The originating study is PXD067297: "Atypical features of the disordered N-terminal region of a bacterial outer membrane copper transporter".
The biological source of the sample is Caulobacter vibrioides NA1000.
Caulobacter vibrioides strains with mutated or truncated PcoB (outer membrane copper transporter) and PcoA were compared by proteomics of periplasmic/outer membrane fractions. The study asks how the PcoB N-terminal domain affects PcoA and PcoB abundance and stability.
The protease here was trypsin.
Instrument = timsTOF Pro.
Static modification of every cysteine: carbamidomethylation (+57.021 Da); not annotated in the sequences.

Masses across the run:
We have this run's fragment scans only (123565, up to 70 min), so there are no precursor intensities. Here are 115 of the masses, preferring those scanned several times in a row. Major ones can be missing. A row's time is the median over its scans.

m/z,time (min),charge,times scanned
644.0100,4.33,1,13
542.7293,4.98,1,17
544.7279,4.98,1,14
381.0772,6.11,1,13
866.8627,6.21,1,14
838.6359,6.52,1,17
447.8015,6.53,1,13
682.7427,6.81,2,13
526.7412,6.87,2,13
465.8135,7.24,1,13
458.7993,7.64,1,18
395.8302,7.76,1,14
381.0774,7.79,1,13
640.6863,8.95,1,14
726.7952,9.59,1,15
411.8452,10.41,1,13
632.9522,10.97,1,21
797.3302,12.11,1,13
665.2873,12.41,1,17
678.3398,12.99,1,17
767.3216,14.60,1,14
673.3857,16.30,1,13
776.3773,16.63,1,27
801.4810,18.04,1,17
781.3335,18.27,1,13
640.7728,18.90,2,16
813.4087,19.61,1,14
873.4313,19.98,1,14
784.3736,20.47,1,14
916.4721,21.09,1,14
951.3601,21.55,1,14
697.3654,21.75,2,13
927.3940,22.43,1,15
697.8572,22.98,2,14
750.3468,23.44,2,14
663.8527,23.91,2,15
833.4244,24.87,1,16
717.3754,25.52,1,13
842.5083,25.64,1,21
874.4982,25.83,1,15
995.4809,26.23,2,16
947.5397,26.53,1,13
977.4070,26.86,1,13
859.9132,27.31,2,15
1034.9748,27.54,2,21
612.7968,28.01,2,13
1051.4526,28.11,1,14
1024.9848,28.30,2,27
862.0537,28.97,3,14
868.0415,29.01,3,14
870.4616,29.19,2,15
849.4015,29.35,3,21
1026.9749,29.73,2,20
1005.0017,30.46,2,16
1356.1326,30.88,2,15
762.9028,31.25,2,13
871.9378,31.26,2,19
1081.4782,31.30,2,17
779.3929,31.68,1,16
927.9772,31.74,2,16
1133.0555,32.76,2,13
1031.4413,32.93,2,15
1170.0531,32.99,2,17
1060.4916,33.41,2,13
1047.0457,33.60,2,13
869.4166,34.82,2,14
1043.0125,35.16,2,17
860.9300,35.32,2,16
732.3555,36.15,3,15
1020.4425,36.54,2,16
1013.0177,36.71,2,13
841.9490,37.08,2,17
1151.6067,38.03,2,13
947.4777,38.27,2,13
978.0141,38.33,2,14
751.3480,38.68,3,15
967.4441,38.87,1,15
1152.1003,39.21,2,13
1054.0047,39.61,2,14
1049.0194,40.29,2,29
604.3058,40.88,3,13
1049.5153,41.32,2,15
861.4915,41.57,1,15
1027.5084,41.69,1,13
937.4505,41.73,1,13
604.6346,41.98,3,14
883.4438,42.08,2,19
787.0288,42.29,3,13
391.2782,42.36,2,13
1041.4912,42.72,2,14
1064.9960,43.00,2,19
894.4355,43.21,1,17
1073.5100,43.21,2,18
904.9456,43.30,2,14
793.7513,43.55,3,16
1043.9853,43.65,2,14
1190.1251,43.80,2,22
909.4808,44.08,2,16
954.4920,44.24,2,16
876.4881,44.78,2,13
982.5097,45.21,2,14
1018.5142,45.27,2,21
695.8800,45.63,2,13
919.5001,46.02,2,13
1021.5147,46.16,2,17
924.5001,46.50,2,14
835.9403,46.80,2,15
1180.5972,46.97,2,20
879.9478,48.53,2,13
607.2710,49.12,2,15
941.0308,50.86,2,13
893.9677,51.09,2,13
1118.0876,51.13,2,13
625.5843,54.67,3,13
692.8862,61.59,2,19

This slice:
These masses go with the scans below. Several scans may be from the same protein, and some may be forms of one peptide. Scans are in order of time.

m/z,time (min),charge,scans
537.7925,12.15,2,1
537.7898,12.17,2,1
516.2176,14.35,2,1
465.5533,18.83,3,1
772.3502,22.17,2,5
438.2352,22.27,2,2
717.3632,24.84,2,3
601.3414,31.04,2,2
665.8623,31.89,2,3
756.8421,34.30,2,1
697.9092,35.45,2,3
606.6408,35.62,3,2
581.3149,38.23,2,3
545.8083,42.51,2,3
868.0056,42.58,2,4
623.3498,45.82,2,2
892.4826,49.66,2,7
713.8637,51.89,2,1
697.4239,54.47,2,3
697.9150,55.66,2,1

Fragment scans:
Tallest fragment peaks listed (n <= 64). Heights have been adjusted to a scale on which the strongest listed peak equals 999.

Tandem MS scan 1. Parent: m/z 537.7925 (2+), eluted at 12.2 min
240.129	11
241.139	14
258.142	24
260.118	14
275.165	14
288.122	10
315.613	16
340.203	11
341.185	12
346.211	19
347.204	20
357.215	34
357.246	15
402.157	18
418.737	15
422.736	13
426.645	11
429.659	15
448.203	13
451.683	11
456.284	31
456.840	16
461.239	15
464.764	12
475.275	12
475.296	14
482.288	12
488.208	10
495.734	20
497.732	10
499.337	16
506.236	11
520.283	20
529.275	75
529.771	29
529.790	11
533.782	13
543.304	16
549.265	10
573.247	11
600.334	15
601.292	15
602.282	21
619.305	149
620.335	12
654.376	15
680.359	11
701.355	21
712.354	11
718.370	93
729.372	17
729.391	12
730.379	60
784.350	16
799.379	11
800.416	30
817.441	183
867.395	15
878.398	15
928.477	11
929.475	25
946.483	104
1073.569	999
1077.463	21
Assigned peaks:
y_3	346.211
y_4	461.239
y_6	619.305
y_7	718.370
y_8	817.441
y_9	946.483
b_2	258.142
b_3	357.215
b_4	456.284
b_7	729.372
b_8	800.416
b_9	928.477
y_6-18	601.292
y_6-17	602.282
y_7-17	701.355
y_9-17	929.475
b_7-17	712.354
precursor-17^2	529.275
Candidate: KEVVASDAQK
Conf.: firm, 99%
Other possibilities: none close
Protein: Membrane fusion protein (MFP) family protein (rsaE, A0A0H3C6E1)

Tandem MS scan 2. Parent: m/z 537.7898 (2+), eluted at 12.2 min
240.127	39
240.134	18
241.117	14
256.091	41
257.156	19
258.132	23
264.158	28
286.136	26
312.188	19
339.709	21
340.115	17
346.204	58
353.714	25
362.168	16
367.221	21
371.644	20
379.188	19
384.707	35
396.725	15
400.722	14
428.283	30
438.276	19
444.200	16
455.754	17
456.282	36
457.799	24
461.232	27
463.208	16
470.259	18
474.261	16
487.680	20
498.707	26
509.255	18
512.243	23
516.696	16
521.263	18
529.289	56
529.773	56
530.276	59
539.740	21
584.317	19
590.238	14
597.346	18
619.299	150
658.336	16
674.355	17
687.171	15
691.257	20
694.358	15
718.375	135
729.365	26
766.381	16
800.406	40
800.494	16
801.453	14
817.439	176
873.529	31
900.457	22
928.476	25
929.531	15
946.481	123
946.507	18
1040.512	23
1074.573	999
Same precursor as scan 1 and at about the same time. The peaks in common include scan 1's b_8, b_9, y_3, y_4, y_6, y_7, y_8 and y_9.
Assigned peaks:
y_3	346.204
y_4	461.232
y_6	619.299
y_7	718.375
y_8	817.439
y_9	946.481
b_4	456.282
b_5^2	264.158
b_7	729.365
b_8	800.406
b_9	928.476
y_4-17	444.200
b_2-18	240.134
b_2-17	241.117
b_4-18	438.276
a_4	428.283
precursor-17^2	529.289
precursor	1074.573
Candidate: KEVVASDAQK
Conf.: firm, 99%
Other possibilities: none close
Protein: Membrane fusion protein (MFP) family protein (rsaE, A0A0H3C6E1)

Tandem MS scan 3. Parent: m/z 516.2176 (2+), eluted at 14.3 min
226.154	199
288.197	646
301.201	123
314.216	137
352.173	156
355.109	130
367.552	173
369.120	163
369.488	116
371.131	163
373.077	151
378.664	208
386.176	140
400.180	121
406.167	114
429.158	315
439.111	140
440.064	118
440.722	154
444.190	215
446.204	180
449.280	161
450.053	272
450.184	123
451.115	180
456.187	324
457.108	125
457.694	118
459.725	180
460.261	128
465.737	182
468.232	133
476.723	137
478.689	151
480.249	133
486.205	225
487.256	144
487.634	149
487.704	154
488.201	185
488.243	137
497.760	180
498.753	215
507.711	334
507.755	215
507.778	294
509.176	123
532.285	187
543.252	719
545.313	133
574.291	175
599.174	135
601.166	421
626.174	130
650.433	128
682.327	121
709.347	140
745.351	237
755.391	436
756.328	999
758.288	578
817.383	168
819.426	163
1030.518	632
Assigned peaks: no assignments
Candidate: no confident match

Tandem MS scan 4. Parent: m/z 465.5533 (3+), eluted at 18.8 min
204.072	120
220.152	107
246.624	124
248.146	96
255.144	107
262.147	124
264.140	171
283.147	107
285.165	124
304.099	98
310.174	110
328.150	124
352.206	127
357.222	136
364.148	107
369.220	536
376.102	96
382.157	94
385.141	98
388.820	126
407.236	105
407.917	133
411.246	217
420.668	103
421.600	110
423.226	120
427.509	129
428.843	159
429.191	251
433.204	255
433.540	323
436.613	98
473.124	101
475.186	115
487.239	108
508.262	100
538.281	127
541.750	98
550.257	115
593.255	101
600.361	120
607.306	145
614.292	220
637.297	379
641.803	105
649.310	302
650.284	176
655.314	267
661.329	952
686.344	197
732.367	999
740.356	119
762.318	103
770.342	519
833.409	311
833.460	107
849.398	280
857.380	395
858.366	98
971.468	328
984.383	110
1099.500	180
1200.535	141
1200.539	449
Assigned peaks:
y_3	411.246
y_5	655.314
y_6	770.342
y_7	857.380
y_7^2	429.191
y_9	1099.500
y_9^2	550.257
y_10	1200.539
y_11^2	649.310
y_11^3	433.204
b_5	538.281
b_7	740.356
y_4-18	508.262
y_5-18	637.297
y_9-17^2	541.750
b_6-18	607.306
internal PTE	328.150
y_11^3+i	433.540
Candidate: PPTELSDEDHVR
Conf.: firm, 99%
Other possibilities: none close
Protein: Uncharacterized protein (CCNA_03604, A0A0H3CDT3)

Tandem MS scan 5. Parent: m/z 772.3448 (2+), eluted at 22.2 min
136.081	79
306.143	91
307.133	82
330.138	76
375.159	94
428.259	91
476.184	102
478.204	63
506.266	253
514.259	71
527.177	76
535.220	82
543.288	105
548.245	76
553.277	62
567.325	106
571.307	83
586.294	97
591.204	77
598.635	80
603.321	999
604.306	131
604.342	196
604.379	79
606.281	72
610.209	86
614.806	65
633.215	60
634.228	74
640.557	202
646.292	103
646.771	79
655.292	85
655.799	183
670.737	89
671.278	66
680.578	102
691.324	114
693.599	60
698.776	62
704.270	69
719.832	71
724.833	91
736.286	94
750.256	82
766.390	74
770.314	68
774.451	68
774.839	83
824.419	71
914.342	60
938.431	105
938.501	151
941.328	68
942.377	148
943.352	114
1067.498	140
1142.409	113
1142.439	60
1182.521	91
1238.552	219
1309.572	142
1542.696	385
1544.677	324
Assigned peaks:
y_4	506.266
y_5	603.321
y_6	766.390
y_8	938.431
y_11	1238.552
y_12	1309.572
y_12^2	655.292
b_3	306.143
y_5-17	586.294
y_12-18^2	646.292
y_12-17^2	646.771
Candidate: YAAGDQN(+0.98)GYPPAYR
Conf.: fair, 70%
Other possibilities: none close
Protein: Imidazolonepropionase related amidohydrolase (CCNA_02051, A0A0H3C8U8), if the peptide is right

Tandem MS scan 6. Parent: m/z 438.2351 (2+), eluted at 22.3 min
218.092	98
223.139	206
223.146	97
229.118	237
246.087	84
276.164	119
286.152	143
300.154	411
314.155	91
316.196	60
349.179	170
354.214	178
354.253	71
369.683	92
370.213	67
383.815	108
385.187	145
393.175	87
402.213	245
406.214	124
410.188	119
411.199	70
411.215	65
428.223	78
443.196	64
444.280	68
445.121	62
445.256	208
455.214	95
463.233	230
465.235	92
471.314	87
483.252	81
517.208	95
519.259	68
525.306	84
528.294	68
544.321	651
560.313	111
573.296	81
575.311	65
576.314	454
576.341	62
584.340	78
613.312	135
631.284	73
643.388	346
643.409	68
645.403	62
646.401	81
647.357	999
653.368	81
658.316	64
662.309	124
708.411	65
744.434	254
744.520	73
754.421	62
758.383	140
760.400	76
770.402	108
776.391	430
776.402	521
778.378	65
Assigned peaks:
y_4	406.214
y_5	463.233
y_6	576.314
y_7	647.357
y_8	776.402
b_2	229.118
b_3	300.154
b_7	658.316
y_8-18	758.383
Candidate: VEALGGMAK
Conf.: firm, 99%
Other possibilities: none close
Protein: Methylmalonyl-CoA mutase (CCNA_02459, A0A0H3C9U4)

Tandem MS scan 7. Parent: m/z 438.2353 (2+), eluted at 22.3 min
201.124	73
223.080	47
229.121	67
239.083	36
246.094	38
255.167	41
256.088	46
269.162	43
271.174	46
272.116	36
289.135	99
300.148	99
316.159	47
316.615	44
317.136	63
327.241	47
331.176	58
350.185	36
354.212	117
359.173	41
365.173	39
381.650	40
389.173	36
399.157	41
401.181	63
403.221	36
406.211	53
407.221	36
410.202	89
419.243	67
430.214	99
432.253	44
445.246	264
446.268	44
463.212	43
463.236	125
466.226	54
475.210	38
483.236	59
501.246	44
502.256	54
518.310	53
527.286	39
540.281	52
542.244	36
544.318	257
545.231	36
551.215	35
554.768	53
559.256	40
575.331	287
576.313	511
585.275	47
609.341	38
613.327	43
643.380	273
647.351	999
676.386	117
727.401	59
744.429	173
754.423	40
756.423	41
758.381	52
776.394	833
The same precursor as scan 6 and at about the same time. Shared peaks include scan 6's b_2, y_4, y_5, y_6, y_7 and y_8.
Assigned peaks:
y_4	406.211
y_5	463.236
y_6	576.313
y_7	647.351
y_8	776.394
b_2	229.121
b_6	527.286
y_3-18	331.176
y_8-18	758.381
a_2	201.124
internal LGGM	359.173
Candidate: VEALGGMAK
Conf.: firm, 99%
Other possibilities: none close
Protein: Methylmalonyl-CoA mutase (CCNA_02459, A0A0H3C9U4)

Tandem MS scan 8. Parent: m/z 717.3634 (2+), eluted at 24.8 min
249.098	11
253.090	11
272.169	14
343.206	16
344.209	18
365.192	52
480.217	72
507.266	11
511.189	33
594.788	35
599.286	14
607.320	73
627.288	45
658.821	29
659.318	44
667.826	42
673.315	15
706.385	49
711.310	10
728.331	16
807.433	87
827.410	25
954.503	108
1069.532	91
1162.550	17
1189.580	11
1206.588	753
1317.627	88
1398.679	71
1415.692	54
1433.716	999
Assigned peaks:
y_2	272.169
y_3	343.206
y_12	1206.588
b_13	1162.550
y_6-17	659.318
y_12-17	1189.580
y_12-18^2	594.788
b_8-18	627.288
precursor	1433.716
Candidate: AGVAAGMSIDAFAPR
Conf.: tentative, 60%
Other possibilities: none close
Protein: a variant or close relative of Methylmalonyl-CoA mutase (CCNA_02459, A0A0H3C9U4), if the peptide is right

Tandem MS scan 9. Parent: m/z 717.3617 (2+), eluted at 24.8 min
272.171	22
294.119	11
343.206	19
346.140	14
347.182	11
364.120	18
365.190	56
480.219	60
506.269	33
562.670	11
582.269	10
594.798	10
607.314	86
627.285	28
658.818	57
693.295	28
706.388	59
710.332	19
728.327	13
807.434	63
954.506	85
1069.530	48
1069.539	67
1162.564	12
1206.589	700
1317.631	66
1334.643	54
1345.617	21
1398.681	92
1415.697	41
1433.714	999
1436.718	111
Assigned peaks:
y_2	272.171
y_3	343.206
y_12	1206.589
b_13	1162.564
y_12-18^2	594.798
b_8-18	627.285
precursor	1433.714
Candidate: AGVAAGMSIDAFAPR
Conf.: tentative, 60%
Other possibilities: none close
Protein: a variant or close relative of Methylmalonyl-CoA mutase (CCNA_02459, A0A0H3C9U4), if the peptide is right

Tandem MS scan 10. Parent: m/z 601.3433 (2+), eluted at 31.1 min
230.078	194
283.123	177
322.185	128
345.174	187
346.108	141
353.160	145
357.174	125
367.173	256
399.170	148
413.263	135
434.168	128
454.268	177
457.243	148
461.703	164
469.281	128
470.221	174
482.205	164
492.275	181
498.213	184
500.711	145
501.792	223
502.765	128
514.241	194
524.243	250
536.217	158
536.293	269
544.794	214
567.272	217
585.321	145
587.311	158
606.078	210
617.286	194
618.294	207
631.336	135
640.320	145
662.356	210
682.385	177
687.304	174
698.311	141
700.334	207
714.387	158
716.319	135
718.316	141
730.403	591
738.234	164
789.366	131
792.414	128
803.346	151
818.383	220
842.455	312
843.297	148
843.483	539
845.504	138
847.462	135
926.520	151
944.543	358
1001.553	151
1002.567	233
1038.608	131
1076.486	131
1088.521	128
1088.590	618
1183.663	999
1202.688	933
Assigned peaks:
y_6	730.403
y_7	843.483
y_8	944.543
y_9	1001.553
y_10	1088.590
y_10^2	544.794
b_7	714.387
y_5-17	585.321
y_8-18	926.520
y_9-18^2	492.275
y_10-17^2	536.293
b_5-18	454.268
Candidate: LSGTIQNDILK
Conf.: firm, 99%
Other possibilities: none close
Protein: Methylmalonyl-CoA mutase (CCNA_02459, A0A0H3C9U4)

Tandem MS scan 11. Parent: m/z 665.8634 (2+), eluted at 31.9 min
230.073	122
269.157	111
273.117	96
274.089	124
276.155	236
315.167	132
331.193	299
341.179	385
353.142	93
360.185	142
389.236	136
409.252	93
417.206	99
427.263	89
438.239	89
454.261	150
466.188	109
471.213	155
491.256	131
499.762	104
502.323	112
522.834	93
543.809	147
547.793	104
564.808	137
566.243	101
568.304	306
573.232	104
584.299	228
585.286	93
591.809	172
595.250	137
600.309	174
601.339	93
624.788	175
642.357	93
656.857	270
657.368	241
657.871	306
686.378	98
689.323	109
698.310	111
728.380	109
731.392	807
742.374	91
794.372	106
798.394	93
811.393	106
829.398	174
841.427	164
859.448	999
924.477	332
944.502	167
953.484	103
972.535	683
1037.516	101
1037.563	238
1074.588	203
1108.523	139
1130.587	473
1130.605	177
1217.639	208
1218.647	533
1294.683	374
Relative to scan 10, this peptide measures about 129.04 Da heavier. Moved by the same mass: that scan's y_6 to 859.448 (y_7 here), y_7 to 972.535 (y_8 here), y_9 to 1130.605 (y_10 here), y_10 to 1217.639 (y_11 here).
Assigned peaks:
y_2	276.155
y_3	389.236
y_4	502.323
y_6	731.392
y_7	859.448
y_8	972.535
y_10	1130.605
y_11	1217.639
b_8	829.398
b_4-18	341.179
b_5-18	454.261
b_8-18	811.393
b_9-18	924.477
b_10-18	1037.563
precursor-18^2	656.857
Candidate: LSGTIQNDILKE
Conf.: firm, 99%
Other possibilities: none close
Protein: Methylmalonyl-CoA mutase (CCNA_02459, A0A0H3C9U4)

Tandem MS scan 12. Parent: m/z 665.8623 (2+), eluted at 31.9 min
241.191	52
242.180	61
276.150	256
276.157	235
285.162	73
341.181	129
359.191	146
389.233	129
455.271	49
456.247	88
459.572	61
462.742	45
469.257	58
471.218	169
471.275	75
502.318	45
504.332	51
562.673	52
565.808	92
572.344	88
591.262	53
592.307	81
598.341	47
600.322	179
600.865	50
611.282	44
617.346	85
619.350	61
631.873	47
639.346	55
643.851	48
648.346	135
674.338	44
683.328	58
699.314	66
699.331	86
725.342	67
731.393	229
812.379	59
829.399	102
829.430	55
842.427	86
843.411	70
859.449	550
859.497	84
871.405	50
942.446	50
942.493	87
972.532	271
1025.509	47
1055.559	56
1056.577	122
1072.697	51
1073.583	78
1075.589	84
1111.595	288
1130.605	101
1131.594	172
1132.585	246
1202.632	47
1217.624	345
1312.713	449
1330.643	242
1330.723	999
The same precursor as scan 11 and at about the same time. Recurring here: scan 11's y_2, y_3, y_4, y_6, y_7, y_8, y_10 and y_11.
Assigned peaks:
y_2	276.157
y_3	389.233
y_4	502.318
y_5	617.346
y_6	731.393
y_7	859.449
y_8	972.532
y_9	1073.583
y_10	1130.605
y_10^2	565.808
y_11	1217.624
b_4	359.191
b_8	829.399
b_9	942.493
b_10	1055.559
y_5-17	600.322
y_7-17	842.427
y_9-17	1056.577
b_4-18	341.181
b_8-17	812.379
precursor	1330.723
internal NDIL	456.247
internal IQND	471.218
Candidate: LSGTIQNDILKE
Conf.: firm, 99%
Other possibilities: none close
Protein: Methylmalonyl-CoA mutase (CCNA_02459, A0A0H3C9U4)

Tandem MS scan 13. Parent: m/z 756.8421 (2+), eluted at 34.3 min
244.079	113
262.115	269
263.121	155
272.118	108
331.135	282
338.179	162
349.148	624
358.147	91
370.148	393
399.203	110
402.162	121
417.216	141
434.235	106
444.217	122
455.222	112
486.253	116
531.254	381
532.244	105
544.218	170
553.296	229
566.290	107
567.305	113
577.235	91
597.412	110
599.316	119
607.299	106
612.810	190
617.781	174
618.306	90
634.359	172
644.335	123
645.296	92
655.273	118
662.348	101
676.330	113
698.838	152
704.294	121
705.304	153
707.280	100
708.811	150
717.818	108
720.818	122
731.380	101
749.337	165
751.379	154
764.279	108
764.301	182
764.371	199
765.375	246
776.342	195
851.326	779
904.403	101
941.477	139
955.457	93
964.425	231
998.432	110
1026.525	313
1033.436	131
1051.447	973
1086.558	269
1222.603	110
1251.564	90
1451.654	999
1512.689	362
Assigned peaks:
y_4	544.218
y_5	707.280
y_6	764.301
y_7	851.326
y_8	964.425
y_9	1051.447
y_11	1251.564
b_2	262.115
b_3	349.148
b_6	662.348
y_9-18	1033.436
y_11-17^2	617.781
b_3-18	331.135
b_4-18	444.217
b_5-18	531.254
b_5-17	532.244
b_6-18	644.335
b_7-18	731.380
internal GYH	358.147
Candidate: FNSISISGYHMQE
Conf.: firm, 99%
Other possibilities: none close
Protein: Methylmalonyl-CoA mutase (CCNA_02459, A0A0H3C9U4)

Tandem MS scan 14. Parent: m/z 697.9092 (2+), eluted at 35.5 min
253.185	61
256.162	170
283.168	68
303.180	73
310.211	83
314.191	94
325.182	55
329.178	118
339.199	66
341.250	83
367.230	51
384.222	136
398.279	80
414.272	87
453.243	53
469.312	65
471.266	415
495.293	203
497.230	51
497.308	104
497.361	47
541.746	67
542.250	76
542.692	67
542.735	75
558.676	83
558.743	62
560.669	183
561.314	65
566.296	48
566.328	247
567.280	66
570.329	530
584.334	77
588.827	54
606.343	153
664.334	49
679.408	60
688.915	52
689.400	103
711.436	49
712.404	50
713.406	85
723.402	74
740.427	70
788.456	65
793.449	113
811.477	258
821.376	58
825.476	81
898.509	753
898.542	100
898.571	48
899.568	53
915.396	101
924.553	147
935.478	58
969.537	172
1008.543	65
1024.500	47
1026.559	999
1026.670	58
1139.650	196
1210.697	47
Assigned peaks:
y_3	303.180
y_5	471.266
y_6	570.329
y_8	811.477
y_9	898.509
y_10	969.537
y_11	1026.559
y_12	1139.650
y_13	1210.697
b_3	256.162
b_6	497.308
b_7	584.334
b_9	825.476
b_10	924.553
y_11-18	1008.543
y_12-18^2	561.314
b_7-18	566.328
b_8-18	679.408
a_6	469.312
precursor-18^2	688.915
precursor-17^2	689.400
Candidate: IAALGASIQVPAGAR
Conf.: firm, 99%
Other possibilities: none close
Protein: Imidazolonepropionase related amidohydrolase (CCNA_02051, A0A0H3C8U8)

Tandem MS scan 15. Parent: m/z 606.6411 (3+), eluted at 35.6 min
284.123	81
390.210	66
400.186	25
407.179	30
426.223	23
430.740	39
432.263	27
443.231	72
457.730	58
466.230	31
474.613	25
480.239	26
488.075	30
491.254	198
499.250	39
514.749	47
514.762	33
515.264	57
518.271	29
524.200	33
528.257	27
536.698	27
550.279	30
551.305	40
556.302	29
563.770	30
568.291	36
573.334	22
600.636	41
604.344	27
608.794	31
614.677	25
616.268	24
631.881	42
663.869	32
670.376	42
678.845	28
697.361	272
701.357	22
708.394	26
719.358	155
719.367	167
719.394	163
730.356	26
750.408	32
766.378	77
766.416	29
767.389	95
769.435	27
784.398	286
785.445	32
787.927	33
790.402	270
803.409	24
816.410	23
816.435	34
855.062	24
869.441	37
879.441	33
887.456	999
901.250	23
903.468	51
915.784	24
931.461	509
Assigned peaks:
y_3	390.210
y_4	491.254
y_5	604.344
y_6	719.367
y_7	790.402
y_8	887.456
y_14^2	787.927
b_3	400.186
b_6	697.361
b_7	784.398
b_8	931.461
b_8^2	466.230
b_9^2	514.762
b_10^2	550.279
y_6-18	701.357
y_8-18	869.441
b_7-18	766.378
a_8	903.468
precursor-18^3	600.636
internal PAD	284.123
Candidate: DQRPSISFPADLTSQR
Conf.: firm, 99%
Other possibilities: none close
Protein: Membrane fusion protein (MFP) family protein (rsaE, A0A0H3C6E1)

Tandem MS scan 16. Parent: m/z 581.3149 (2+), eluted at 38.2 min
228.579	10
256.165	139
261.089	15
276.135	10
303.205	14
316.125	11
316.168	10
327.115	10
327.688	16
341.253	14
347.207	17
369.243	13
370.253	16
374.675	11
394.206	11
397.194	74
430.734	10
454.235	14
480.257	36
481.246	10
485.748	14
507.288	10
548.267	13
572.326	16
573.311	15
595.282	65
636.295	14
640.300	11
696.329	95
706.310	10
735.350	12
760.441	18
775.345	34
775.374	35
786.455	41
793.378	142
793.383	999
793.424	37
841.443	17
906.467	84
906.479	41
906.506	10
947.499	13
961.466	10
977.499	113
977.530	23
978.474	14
Assigned peaks:
y_4	480.257
y_5	595.282
y_6	696.329
y_7	793.383
y_7^2	397.194
y_8	906.467
y_9	977.499
b_3	256.165
y_7-18	775.374
Candidate: ALALPTDFSAR
Conf.: firm, 99%
Other possibilities: none close
Protein: Methylmalonyl-CoA mutase (CCNA_02459, A0A0H3C9U4)

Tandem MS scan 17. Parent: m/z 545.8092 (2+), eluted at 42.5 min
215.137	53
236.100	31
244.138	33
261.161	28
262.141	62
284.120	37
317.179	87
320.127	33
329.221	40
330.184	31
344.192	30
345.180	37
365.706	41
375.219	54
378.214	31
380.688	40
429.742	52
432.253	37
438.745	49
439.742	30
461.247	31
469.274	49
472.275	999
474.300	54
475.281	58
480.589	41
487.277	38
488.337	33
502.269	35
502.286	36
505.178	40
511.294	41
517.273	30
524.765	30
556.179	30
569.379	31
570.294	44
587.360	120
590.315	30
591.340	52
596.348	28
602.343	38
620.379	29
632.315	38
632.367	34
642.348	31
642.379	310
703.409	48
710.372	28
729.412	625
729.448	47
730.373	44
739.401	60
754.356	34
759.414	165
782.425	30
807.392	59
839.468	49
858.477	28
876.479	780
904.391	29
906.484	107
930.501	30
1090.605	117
Assigned peaks:
y_2	262.141
y_3	375.219
y_4	472.275
y_6	642.379
y_7	729.412
y_8	876.479
y_8^2	438.745
b_2	215.137
y_8-18	858.477
y_8-18^2	429.742
b_3-18	344.192
precursor	1090.605
internal LF	261.161
Candidate: TLFSGIPLDK
Conf.: firm, 99%
Other possibilities: none close
Protein: Methylmalonyl-CoA mutase (CCNA_02459, A0A0H3C9U4)

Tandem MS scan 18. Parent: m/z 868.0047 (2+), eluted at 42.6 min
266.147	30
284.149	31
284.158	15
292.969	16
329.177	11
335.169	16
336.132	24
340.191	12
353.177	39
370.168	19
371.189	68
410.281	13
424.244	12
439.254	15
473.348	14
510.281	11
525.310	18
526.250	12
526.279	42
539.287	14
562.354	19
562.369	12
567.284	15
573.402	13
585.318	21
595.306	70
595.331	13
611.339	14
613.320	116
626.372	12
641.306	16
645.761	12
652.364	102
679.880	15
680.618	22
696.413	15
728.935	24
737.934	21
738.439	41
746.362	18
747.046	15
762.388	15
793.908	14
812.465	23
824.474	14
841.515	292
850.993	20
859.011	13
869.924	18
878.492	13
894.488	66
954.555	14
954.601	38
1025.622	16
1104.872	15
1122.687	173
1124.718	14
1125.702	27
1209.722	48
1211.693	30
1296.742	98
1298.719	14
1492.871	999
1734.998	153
Assigned peaks:
y_5	573.402
y_8	841.515
y_9	954.601
y_10	1025.622
y_11	1122.687
y_12	1209.722
y_13	1296.742
y_15	1492.871
b_3	340.191
b_4	439.254
b_5	526.279
b_6	613.320
b_9	894.488
y_8-17	824.474
y_15-18^2	737.934
y_15-17^2	738.439
b_6-18	595.306
precursor-18^2	859.011
precursor	1734.998
internal PVS	284.158
internal PVSS	371.189
Candidate: LEPVSSPAIPNGTLVIK
Conf.: firm, 99%
Other possibilities: none close
Protein: Imidazolonepropionase related amidohydrolase (CCNA_02051, A0A0H3C8U8)

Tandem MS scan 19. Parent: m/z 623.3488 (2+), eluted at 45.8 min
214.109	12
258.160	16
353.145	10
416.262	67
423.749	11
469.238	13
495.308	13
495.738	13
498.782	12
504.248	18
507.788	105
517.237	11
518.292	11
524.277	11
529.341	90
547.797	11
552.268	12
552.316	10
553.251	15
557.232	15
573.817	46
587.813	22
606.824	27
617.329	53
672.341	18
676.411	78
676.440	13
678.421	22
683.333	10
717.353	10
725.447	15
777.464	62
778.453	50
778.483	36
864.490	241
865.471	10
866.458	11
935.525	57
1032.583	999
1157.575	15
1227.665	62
Assigned peaks:
y_4	416.262
y_5	529.341
y_6	676.411
y_7	777.464
y_8	864.490
y_9	935.525
y_10	1032.583
y_11^2	573.817
b_5	469.238
b_7	717.353
y_8-18^2	423.749
y_10-18^2	507.788
b_6-18	552.268
b_6-17	553.251
internal PASTFL	617.329
Candidate: VNPASTFLGLAR
Conf.: firm, 99%
Other possibilities: none close
Protein: Imidazolonepropionase related amidohydrolase (CCNA_02051, A0A0H3C8U8)

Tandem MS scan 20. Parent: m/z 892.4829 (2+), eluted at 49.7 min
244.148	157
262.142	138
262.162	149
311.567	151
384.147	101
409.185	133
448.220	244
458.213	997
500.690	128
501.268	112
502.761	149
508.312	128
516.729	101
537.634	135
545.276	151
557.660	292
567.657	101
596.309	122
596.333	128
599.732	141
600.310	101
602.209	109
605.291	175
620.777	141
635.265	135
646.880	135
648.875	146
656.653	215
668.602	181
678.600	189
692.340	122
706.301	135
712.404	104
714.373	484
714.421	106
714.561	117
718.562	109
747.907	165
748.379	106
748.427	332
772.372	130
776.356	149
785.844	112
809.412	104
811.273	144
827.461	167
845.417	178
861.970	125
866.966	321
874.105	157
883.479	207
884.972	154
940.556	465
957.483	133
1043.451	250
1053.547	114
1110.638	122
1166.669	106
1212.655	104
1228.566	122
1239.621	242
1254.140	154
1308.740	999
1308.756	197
Assigned peaks:
y_4	501.268
y_7	714.373
y_8	827.461
y_9	940.556
y_11	1110.638
y_13	1308.756
y_14^2	747.907
b_4-18	458.213
a_3	262.142
precursor-18^2	883.479
Candidate: TTSWPTAVLIGGVEQPK
Conf.: good, 85%
Other possibilities: none close
Protein: Imidazolonepropionase related amidohydrolase (CCNA_02051, A0A0H3C8U8)

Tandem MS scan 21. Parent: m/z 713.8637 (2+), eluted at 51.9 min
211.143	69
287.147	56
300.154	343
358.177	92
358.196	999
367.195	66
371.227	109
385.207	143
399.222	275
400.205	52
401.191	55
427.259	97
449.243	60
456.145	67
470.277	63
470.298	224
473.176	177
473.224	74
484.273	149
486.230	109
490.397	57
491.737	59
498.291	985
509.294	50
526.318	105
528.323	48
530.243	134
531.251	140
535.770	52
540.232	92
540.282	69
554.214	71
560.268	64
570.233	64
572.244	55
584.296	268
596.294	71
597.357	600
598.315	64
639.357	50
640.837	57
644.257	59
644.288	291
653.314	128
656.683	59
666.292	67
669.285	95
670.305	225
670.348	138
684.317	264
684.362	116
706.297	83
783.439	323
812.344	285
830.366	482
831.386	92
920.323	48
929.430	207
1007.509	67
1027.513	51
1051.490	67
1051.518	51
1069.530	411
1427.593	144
Assigned peaks:
y_3	358.196
y_4	473.224
y_5	530.243
y_6	644.288
y_7	830.366
y_8	929.430
b_3	300.154
b_4	399.222
b_5	498.291
b_6	597.357
b_7	783.439
b_10	1069.530
b_10-18	1051.518
a_4	371.227
a_5	470.298
internal PL	211.143
internal ADVV	385.207
internal WNGD	473.176
Candidate: LADVVVWNGDPLE
Conf.: firm, 99%
Other possibilities: none close
Protein: Imidazolonepropionase related amidohydrolase (CCNA_02051, A0A0H3C8U8)

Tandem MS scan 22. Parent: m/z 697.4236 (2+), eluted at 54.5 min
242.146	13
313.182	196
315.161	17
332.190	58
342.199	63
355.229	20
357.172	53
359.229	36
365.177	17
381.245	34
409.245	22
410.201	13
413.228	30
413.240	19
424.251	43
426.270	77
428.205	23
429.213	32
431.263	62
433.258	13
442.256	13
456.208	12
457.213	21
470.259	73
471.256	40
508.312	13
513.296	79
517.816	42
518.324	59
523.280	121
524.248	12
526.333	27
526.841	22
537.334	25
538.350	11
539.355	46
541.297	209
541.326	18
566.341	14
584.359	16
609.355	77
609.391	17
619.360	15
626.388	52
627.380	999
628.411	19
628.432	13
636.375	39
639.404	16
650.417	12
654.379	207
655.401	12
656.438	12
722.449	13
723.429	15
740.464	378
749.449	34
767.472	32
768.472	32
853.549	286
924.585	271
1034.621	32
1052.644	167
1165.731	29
Assigned peaks:
y_3	332.190
y_4	431.263
y_6	627.380
y_7	740.464
y_8	853.549
y_9	924.585
y_10	1052.644
y_11	1165.731
b_3	342.199
b_4	470.259
b_5	541.297
b_6	654.379
b_7	767.472
y_3-17	315.161
y_5-17	513.296
y_7-17	723.429
b_5-18	523.280
b_6-18	636.375
b_7-18	749.449
a_6	626.388
internal PVVQ	424.251
internal LQAL	426.270
Candidate: LDLQALIPVVQGK
Conf.: firm, 99%
Other possibilities: none close
Protein: Imidazolonepropionase related amidohydrolase (CCNA_02051, A0A0H3C8U8)

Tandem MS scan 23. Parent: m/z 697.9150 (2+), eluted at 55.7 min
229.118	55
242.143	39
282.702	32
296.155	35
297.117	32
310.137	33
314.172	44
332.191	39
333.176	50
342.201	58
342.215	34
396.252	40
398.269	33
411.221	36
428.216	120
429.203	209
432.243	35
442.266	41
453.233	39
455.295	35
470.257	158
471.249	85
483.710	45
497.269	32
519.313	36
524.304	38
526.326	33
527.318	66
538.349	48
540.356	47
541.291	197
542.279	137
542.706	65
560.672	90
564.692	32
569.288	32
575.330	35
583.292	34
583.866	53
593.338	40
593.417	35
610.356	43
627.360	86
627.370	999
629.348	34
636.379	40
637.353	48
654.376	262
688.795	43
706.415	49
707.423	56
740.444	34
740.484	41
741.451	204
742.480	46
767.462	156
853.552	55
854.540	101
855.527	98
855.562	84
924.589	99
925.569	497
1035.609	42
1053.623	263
Compared with scan 22, this peptide measures about 0.98 Da heavier. Recurring here: scan 22's b_3, b_4, b_5, b_6 and b_7. Moved by the same mass: scan 22's y_3 to 333.176, y_4 to 432.243, y_7 to 741.451, y_8 to 854.540, y_9 to 925.569.
Assigned peaks:
y_3	333.176
y_4	432.243
y_7	741.451
y_8	854.540
y_9	925.569
y_10	1053.623
y_10^2	527.318
y_11^2	583.866
b_2	229.118
b_3	342.201
b_4	470.257
b_5	541.291
b_6	654.376
b_7	767.462
b_4-17	453.233
b_6-18	636.379
b_6-17	637.353
a_4	442.266
internal DLQA	428.216
Candidate: LDLQALIPVVQ(+0.98)GK
Conf.: good, 95%
Other possibilities: none close
Protein: Imidazolonepropionase related amidohydrolase (CCNA_02051, A0A0H3C8U8)

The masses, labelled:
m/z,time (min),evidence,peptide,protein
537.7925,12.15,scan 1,KEVVASDAQK,rsaE
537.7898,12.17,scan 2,KEVVASDAQK,rsaE
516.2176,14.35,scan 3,unassigned,-
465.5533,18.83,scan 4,PPTELSDEDHVR,Uncharacterized protein (A0A0H3CDT3)
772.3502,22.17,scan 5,YAAGDQN(+0.98)GYPPAYR (uncertain),"Imidazolonepropionase related amidohydrolase (A0A0H3C8U8), if the peptide is right"
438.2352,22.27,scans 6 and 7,VEALGGMAK,Methylmalonyl-CoA mutase (A0A0H3C9U4)
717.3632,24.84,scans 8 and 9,AGVAAGMSIDAFAPR (uncertain),"a variant or close relative of Methylmalonyl-CoA mutase (A0A0H3C9U4), if the peptide is right"
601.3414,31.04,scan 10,LSGTIQNDILK,Methylmalonyl-CoA mutase (A0A0H3C9U4)
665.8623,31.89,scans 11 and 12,LSGTIQNDILKE,Methylmalonyl-CoA mutase (A0A0H3C9U4)
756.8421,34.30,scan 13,FNSISISGYHMQE,Methylmalonyl-CoA mutase (A0A0H3C9U4)
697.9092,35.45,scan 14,IAALGASIQVPAGAR,Imidazolonepropionase related amidohydrolase (A0A0H3C8U8)
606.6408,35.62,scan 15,DQRPSISFPADLTSQR,rsaE
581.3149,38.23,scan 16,ALALPTDFSAR,Methylmalonyl-CoA mutase (A0A0H3C9U4)
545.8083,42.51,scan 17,TLFSGIPLDK,Methylmalonyl-CoA mutase (A0A0H3C9U4)
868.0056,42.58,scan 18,LEPVSSPAIPNGTLVIK,Imidazolonepropionase related amidohydrolase (A0A0H3C8U8)
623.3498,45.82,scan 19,VNPASTFLGLAR,Imidazolonepropionase related amidohydrolase (A0A0H3C8U8)
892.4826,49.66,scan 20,TTSWPTAVLIGGVEQPK,Imidazolonepropionase related amidohydrolase (A0A0H3C8U8)
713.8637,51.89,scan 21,LADVVVWNGDPLE,Imidazolonepropionase related amidohydrolase (A0A0H3C8U8)
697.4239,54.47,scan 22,LDLQALIPVVQGK,Imidazolonepropionase related amidohydrolase (A0A0H3C8U8)
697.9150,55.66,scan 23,LDLQALIPVVQ(+0.98)GK,Imidazolonepropionase related amidohydrolase (A0A0H3C8U8)

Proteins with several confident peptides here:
- Scans 1, 2 and 15: 2 peptides of Membrane fusion protein (MFP) family protein (rsaE, A0A0H3C6E1). These scans cover residues 118-133 and 275-284 of its 436 residues.
- Scans 6, 7, 10, 11, 12, 13, 16 and 17: 6 peptides of Methylmalonyl-CoA mutase (CCNA_02459, A0A0H3C9U4). These scans cover residues 139-148, 180-191, 223-235, 360-370 and 416-424 of its 714 residues. Scans 8 and 9 may belong here too.
- Scans 14, 18, 19, 20, 21, 22 and 23: 6 peptides of Imidazolonepropionase related amidohydrolase (CCNA_02051, A0A0H3C8U8). These scans cover residues 30-46, 50-64, 114-125, 247-259 and 397-426 of its 450 residues. Scan 5 may belong here too.